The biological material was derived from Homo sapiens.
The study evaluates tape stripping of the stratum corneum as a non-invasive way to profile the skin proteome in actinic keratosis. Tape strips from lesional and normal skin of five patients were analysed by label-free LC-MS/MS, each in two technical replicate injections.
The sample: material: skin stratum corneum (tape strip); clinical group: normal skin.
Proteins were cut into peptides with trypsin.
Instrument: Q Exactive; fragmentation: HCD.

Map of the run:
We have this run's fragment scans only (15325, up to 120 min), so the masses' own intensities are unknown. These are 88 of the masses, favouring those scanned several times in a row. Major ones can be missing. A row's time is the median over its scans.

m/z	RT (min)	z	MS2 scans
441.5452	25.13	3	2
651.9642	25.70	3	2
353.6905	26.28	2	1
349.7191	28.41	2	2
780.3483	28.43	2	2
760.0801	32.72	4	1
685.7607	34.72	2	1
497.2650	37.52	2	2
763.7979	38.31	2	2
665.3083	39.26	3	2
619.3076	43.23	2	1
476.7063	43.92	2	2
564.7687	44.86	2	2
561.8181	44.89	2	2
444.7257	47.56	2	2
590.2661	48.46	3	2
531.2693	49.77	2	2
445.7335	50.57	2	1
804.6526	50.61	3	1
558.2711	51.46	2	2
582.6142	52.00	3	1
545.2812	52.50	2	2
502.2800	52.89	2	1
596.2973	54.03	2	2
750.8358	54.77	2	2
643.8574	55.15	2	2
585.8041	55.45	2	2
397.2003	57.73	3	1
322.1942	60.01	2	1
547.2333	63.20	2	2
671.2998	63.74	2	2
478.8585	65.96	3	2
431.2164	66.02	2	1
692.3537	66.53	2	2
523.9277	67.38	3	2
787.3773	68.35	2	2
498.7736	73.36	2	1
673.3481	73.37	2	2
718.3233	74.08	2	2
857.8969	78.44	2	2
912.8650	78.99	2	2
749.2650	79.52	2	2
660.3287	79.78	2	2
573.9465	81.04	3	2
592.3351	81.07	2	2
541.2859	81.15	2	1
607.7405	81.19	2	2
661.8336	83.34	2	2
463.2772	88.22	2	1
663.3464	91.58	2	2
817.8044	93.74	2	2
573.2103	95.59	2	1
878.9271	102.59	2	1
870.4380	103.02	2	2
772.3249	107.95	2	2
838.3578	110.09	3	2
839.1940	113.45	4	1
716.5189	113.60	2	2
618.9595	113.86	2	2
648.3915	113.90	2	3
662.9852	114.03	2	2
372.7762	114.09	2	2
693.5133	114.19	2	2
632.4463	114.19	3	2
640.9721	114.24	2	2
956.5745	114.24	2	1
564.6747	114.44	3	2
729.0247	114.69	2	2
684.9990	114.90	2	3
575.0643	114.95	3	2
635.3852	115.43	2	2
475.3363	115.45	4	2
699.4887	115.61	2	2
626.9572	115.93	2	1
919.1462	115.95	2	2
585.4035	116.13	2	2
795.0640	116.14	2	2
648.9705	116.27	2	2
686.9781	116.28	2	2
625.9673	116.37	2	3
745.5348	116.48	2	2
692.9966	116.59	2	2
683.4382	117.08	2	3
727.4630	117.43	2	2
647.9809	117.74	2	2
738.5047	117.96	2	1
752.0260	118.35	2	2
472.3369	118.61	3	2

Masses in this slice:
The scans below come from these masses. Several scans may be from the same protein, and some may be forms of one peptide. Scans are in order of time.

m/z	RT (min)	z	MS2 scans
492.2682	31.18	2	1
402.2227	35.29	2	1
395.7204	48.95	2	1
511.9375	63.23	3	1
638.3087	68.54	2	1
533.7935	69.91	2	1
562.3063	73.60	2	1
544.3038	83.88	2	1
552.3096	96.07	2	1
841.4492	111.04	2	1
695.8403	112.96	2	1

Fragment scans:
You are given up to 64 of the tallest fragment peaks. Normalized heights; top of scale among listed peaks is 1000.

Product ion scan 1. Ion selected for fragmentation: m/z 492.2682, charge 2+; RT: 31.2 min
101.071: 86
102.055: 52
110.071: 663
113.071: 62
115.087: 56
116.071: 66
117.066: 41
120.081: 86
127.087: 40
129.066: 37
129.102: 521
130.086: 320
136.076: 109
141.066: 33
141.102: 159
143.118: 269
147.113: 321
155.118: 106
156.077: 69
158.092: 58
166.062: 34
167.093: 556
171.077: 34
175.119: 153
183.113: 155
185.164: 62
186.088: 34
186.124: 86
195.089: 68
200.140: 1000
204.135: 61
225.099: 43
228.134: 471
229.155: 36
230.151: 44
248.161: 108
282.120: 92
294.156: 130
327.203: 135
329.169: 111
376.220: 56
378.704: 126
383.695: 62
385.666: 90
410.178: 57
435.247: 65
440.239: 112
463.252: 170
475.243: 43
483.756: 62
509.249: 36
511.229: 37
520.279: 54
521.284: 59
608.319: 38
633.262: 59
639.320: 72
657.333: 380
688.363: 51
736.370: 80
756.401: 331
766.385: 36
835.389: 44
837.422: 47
Suggested sequence: NLVH(+57.02)SGATK, 90%
From: Bleomycin hydrolase (BLMH, Q13867)
Assignments: 200.140: a2; 110.071: immonium H; 129.102: y1-H2O; 228.134: b2; 657.333: y6; 756.401: y7; 147.113: y1; 130.086: y1-NH3; 463.252: y5; 327.203: b3; 294.156: internal VH(+57.02); 378.704: y7++; 329.169: y6++; 248.161: y2; 282.120: internal H(+57.02)S; 101.071: internal GA-CO; 736.370: b7; 639.320: y6-H2O; 435.247: y8++; 483.756: parent-NH3++; 521.284: b4; 410.178: internal H(+57.02)SGA; 376.220: y4; 837.422: b8; 230.151: y2-H2O; 608.319: b5; 129.066: internal GA

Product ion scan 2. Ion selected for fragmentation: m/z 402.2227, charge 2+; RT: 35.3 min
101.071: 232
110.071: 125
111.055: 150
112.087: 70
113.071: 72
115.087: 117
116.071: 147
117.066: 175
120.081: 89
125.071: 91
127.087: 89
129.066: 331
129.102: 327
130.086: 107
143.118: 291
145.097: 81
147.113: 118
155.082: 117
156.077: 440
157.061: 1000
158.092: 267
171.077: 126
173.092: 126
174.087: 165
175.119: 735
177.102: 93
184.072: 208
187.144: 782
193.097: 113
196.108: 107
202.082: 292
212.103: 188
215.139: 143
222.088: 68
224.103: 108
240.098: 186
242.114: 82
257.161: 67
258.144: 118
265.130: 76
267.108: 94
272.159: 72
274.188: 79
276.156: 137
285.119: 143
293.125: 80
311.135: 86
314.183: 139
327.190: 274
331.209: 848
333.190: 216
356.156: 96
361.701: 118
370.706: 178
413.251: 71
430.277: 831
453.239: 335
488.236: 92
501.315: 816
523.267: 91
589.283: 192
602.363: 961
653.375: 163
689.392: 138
Suggested sequence: (+57.02)-GSTAVGVR, 90%
From: Proteasome subunit alpha type-7 (PSMA7, O14818)
Assignments: 602.363: y6; 331.209: y3; 430.277: y4; 501.315: y5; 175.119: y1; 202.082: b2; 158.092: y1-NH3; 184.072: b2-H2O; 174.087: a2; 285.119: b3-H2O; 314.183: y3-NH3; 689.392: y7; 173.092: internal TA; 155.082: internal TA-H2O; 356.156: b4-H2O; 145.097: internal TA-CO; 274.188: y2; 272.159: internal TAV; 413.251: y4-NH3; 112.087: immonium R-NH3; 257.161: y2-NH3

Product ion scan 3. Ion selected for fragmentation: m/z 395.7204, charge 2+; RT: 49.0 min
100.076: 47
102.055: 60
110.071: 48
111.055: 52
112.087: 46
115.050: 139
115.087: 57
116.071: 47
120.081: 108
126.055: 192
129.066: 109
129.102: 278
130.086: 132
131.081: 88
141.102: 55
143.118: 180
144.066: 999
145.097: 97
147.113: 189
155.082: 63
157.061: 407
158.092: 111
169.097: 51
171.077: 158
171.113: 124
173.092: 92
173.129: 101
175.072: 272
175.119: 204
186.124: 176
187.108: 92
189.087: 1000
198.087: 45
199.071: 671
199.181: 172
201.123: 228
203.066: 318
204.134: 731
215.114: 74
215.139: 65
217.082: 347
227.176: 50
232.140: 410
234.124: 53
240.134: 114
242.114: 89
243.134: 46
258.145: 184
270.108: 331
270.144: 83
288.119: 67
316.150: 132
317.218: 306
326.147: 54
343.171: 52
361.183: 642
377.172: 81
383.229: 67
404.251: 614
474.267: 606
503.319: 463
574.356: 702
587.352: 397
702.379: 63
Suggested sequence: DTAVSLGK, 99%
From: Retroviral-like aspartic protease 1 (ASPRV1, Q53RT3)
Assignments: 189.087: a2; 204.134: y2; 574.356: y6; 199.071: b2-H2O; 404.251: y4; 503.319: y5; 217.082: b2; 270.108: b3-H2O; 317.218: y3; 129.102: y1-H2O; 201.123: internal SL; 147.113: y1; 258.145: internal AVS; 143.118: internal AV-CO; 186.124: y2-H2O; 130.086: y1-NH3; 171.113: internal AV; 240.134: internal AVS-H2O; 173.129: internal SL-CO; 145.097: internal TA-CO; 187.108: y2-NH3; 173.092: internal TA; 288.119: b3; 155.082: internal TA-H2O

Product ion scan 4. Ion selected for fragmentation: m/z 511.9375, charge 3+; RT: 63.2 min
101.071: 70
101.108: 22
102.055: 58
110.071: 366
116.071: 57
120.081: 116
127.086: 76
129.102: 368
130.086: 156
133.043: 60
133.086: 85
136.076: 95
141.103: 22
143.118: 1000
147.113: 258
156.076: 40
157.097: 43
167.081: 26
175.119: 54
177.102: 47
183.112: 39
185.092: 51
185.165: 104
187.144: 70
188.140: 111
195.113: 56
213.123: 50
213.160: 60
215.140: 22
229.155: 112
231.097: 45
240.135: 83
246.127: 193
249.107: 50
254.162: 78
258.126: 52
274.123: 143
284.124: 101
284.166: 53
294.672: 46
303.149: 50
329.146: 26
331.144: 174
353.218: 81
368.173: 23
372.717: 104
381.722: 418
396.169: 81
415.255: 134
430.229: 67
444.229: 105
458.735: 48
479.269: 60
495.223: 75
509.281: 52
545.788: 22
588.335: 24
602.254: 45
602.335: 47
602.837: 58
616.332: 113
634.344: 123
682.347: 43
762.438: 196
Suggested sequence: (+57.02)-IC(+57.02)LVNDPRPQHK, 90%
From: Bleomycin hydrolase (BLMH, Q13867)
Assignments: 143.118: a1; 381.722: y6++; 129.102: y1-H2O; 110.071: immonium H; 147.113: y1; 762.438: y6; 246.127: internal C(+57.02)L-CO; 331.144: b2; 130.086: y1-NH3; 274.123: internal C(+57.02)L; 616.332: internal PRPQH; 444.229: b3; 185.165: internal LV-CO; 254.162: internal PR; 101.071: immonium Q; 430.229: y7-H2O++; 213.160: internal LV; 133.043: immonium C(cam); 479.269: internal PRPQ; 602.837: y10++ iso1; 509.281: y4; 303.149: a2; 602.335: y10++; 682.347: y11++; 329.146: internal VND; 101.108: immonium K; 545.788: y9++

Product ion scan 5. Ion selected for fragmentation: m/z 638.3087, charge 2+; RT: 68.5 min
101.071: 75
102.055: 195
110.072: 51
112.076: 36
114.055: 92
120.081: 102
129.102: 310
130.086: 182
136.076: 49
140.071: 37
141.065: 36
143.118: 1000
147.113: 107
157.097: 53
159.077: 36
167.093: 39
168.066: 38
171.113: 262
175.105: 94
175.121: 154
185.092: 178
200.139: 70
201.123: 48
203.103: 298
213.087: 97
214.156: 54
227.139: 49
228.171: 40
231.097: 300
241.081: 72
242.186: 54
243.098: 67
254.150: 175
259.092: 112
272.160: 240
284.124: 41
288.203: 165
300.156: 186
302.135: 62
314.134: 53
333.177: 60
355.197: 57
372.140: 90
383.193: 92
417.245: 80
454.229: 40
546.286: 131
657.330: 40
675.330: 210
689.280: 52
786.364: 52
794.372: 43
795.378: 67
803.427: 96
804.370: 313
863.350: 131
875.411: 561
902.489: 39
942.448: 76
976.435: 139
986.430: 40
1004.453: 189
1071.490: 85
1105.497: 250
Suggested sequence: GLTEAEEEELR, 99%
From: Tumor protein D54 (TPD52L2, O43399)
Assignments: 143.118: a2; 875.411: y7; 804.370: y6; 231.097: internal TE; 203.103: internal TE-CO; 171.113: b2; 1105.497: y9; 272.160: b3; 675.330: y5; 102.055: immonium E; 1004.453: y8; 254.150: b3-H2O; 288.203: y2; 175.121: y1; 546.286: y4; 259.092: internal EE; 213.087: internal TE-H2O; 383.193: b4-H2O; 417.245: y3; 241.081: internal EE-H2O; 302.135: internal TEA; 786.364: y6-H2O; 284.124: internal TEA-H2O; 986.430: y8-H2O; 454.229: b5-H2O

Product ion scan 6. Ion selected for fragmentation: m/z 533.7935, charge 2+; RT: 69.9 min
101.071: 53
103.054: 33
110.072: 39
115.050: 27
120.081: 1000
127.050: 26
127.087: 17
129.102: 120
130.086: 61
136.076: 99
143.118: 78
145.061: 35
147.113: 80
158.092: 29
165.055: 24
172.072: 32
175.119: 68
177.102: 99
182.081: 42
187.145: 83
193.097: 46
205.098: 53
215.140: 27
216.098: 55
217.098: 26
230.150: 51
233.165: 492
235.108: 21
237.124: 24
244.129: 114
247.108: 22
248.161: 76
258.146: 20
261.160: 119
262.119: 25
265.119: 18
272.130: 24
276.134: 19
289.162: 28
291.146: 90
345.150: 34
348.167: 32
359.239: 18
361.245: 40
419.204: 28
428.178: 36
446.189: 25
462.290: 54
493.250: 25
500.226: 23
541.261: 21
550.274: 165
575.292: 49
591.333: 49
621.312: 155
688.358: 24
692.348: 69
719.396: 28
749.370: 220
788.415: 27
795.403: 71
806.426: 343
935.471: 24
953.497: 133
Suggested sequence: IFSQETLTK, 99%
From: Prenylcysteine oxidase 1 (PCYOX1, Q9UHG3)
Assignments: 120.081: immonium F; 233.165: a2; 806.426: y7; 953.497: y8; 129.102: y1-H2O; 261.160: b2; 187.145: internal TL-CO; 147.113: y1; 248.161: y2; 130.086: y1-NH3; 216.098: internal SQ; 462.290: y4; 101.071: immonium Q; 230.150: y2-H2O; 591.333: y5; 361.245: y3; 719.396: y6; 788.415: y7-H2O; 215.140: internal TL; 217.098: internal FS-H2O; 446.189: internal SQET; 235.108: internal FS

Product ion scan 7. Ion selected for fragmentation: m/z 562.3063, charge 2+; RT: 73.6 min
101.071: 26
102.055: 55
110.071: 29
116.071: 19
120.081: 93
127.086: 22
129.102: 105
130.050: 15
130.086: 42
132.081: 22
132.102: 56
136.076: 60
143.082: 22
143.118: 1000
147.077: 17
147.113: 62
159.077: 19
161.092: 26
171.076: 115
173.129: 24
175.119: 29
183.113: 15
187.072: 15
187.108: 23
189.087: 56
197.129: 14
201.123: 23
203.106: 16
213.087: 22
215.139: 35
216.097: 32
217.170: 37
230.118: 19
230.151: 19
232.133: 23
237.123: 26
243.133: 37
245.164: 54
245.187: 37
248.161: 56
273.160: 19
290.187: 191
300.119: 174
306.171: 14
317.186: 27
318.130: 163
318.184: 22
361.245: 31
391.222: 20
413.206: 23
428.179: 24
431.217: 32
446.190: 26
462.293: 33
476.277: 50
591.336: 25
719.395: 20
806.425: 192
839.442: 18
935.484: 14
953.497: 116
Relative to scan 6, the neutral mass is about 57.03 Da heavier. Shared peaks include scan 6's y1, y2, y3, y4, y5, y6, y7 and y8. Shifted by that mass: that scan's b2 to 318.184.
Suggested sequence: (+57.02)-IFSQETLTK, 85%
From: Prenylcysteine oxidase 1 (PCYOX1, Q9UHG3)
Assignments: 143.118: a1; 806.425: y7; 290.187: a2; 953.497: y8; 129.102: y1-H2O; 120.081: immonium F; 147.113: y1; 248.161: y2; 102.055: immonium E; 130.086: y1-NH3; 215.139: internal TL; 462.293: y4; 216.097: internal SQ; 361.245: y3; 446.190: internal SQET; 101.071: immonium Q; 591.336: y5; 318.184: b2; 719.395: y6; 230.151: y2-H2O; 197.129: internal TL-H2O; 935.484: y8-H2O

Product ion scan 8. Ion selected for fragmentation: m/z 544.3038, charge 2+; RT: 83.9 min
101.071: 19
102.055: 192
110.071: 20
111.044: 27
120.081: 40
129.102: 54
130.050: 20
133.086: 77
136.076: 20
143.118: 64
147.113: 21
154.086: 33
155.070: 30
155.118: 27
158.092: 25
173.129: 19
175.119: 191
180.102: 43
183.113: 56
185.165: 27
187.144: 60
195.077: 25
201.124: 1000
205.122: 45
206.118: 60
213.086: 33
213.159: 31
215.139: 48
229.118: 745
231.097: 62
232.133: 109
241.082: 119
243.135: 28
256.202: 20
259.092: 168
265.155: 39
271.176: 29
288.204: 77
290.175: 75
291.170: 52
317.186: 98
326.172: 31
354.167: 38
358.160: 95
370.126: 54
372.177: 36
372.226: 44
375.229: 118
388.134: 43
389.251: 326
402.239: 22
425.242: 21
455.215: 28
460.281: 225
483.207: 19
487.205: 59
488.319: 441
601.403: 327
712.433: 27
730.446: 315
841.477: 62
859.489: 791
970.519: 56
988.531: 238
Suggested sequence: VEEEIVTLR, 99%
From: Tumor protein D54 (TPD52L2, O43399)
Assignments: 201.124: a2; 859.489: y7; 229.118: b2; 488.319: y4; 601.403: y5; 389.251: y3; 730.446: y6; 988.531: y8; 102.055: immonium E; 175.119: y1; 259.092: internal EE; 241.082: internal EE-H2O; 358.160: b3; 288.204: y2; 231.097: internal EE-CO; 841.477: y7-H2O; 187.144: internal TL-CO; 487.205: b4; 970.519: y8-H2O; 370.126: internal EEE-H2O; 215.139: internal TL; 372.226: y3-NH3; 388.134: internal EEE; 354.167: internal EEI-H2O; 372.177: internal EEI; 213.159: internal IV; 271.176: y2-NH3; 243.135: internal EI; 712.433: y6-H2O; 185.165: internal IV-CO; 158.092: y1-NH3

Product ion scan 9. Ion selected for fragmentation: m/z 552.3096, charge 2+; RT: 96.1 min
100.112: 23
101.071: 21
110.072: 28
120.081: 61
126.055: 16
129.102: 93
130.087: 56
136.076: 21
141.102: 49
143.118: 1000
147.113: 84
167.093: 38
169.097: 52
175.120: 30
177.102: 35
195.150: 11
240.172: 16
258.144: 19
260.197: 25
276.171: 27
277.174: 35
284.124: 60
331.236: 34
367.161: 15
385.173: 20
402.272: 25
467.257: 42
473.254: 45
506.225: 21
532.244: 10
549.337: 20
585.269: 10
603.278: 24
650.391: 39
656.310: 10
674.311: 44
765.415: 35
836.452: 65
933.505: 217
Suggested sequence: (+57.02)-IPADTFAALK, 90%
From: Ras GTPase-activating-like protein IQGAP1 (IQGAP1, P46940)
Assignments: 143.118: a1; 933.505: y9; 129.102: y1-H2O; 147.113: y1; 836.452: y8; 120.081: immonium F; 284.124: internal PAD; 130.087: y1-NH3; 169.097: internal PA; 141.102: internal PA-CO; 467.257: y9++; 650.391: y6; 765.415: y7; 331.236: y3; 402.272: y4; 260.197: y2; 603.278: internal PADTFA; 385.173: internal PADT; 549.337: y5; 240.172: a2; 532.244: internal PADTF

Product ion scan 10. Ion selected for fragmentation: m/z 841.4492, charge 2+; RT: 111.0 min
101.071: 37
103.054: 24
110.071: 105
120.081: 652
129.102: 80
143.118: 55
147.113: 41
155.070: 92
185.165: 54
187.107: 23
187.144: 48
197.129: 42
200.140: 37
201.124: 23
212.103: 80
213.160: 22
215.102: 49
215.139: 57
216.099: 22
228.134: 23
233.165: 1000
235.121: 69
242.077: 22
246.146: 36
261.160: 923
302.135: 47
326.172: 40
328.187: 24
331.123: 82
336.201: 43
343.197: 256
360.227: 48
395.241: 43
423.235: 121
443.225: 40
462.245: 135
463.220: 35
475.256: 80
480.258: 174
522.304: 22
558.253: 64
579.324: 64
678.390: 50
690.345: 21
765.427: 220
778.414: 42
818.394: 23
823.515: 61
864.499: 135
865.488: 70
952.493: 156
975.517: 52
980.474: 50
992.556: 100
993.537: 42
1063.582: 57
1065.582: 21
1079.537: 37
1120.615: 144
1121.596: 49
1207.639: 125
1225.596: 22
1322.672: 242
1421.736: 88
Suggested sequence: FLVDSGAQVSVVHPNL, 99%
From: Retroviral-like aspartic protease 1 (ASPRV1, Q53RT3)
Assignments: 233.165: a2; 261.160: b2; 120.081: immonium F; 343.197: y3; 1322.672: y13; 765.427: y7; 480.258: y4; 1120.615: y11; 864.499: y8; 462.245: y4-H2O; 1207.639: y12; 423.235: internal SVVH; 110.071: immonium H; 992.556: y9; 1421.736: y14; 331.123: internal DSGA; 475.256: b4; 212.103: internal PN; 579.324: y5; 1063.582: y10; 185.165: internal LV-CO; 975.517: y9-NH3; 678.390: y6; 215.102: internal VD; 360.227: b3; 302.135: internal VDS; 336.201: internal VVH; 326.172: y3-NH3; 101.071: immonium Q; 246.146: y2; 328.187: internal LVD; 228.134: y2-H2O; 187.107: internal VS; 818.394: b8; 216.099: internal SGA; 213.160: internal LV; 690.345: b7

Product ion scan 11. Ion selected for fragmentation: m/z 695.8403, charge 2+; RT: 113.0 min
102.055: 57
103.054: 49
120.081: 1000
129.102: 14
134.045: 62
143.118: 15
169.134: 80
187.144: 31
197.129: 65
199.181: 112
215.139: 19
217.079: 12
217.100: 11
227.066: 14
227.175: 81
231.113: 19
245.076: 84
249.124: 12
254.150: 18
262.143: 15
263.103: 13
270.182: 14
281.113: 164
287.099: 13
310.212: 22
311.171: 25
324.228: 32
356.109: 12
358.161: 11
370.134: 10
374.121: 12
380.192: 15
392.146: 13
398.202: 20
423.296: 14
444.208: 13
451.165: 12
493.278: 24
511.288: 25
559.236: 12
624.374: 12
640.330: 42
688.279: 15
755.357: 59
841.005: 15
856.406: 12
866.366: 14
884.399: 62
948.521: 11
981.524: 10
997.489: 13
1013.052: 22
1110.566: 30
Suggested sequence: LLPVGGSLEDEFD, 99%
From: Retroviral-like aspartic protease 1 (ASPRV1, Q53RT3)
Assignments: 120.081: immonium F; 281.113: y2; 199.181: a2; 245.076: internal ED; 227.175: b2; 169.134: internal PV-CO; 197.129: internal PV; 134.045: y1; 102.055: immonium E; 324.228: b3; 1110.566: b11; 311.171: internal PVGG; 511.288: internal PVGGSL; 310.212: internal LPV; 398.202: internal PVGGS; 254.150: internal PVG; 227.066: internal ED-H2O; 423.296: b4; 263.103: y2-H2O; 392.146: y3-H2O; 356.109: internal EDE-H2O; 624.374: b7; 374.121: internal EDE; 358.161: internal LED; 981.524: b10

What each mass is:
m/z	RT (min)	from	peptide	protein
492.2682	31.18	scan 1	NLVH(+57.02)SGATK	BLMH
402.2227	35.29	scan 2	(+57.02)-GSTAVGVR	PSMA7
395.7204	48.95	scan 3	DTAVSLGK	ASPRV1
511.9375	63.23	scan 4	(+57.02)-IC(+57.02)LVNDPRPQHK	BLMH
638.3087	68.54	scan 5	GLTEAEEEELR	TPD52L2
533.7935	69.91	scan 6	IFSQETLTK	PCYOX1
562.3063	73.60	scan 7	(+57.02)-IFSQETLTK	PCYOX1
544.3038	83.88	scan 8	VEEEIVTLR	TPD52L2
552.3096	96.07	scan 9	(+57.02)-IPADTFAALK	IQGAP1
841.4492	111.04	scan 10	FLVDSGAQVSVVHPNL	ASPRV1
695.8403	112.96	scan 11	LLPVGGSLEDEFD	ASPRV1

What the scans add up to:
- Scans 1 and 4: 2 peptides of Bleomycin hydrolase (BLMH, Q13867). These scans cover residues 194-202 and 268-279 of its 455 residues.
- Scans 3, 10 and 11: 3 peptides of Retroviral-like aspartic protease 1 (ASPRV1, Q53RT3). These scans cover residues 209-224, 258-265 and 312-324 of its 343 residues.
- Scans 5 and 8: 2 peptides of Tumor protein D54 (TPD52L2, O43399). These scans cover residues 40-50 and 56-64 of its 206 residues.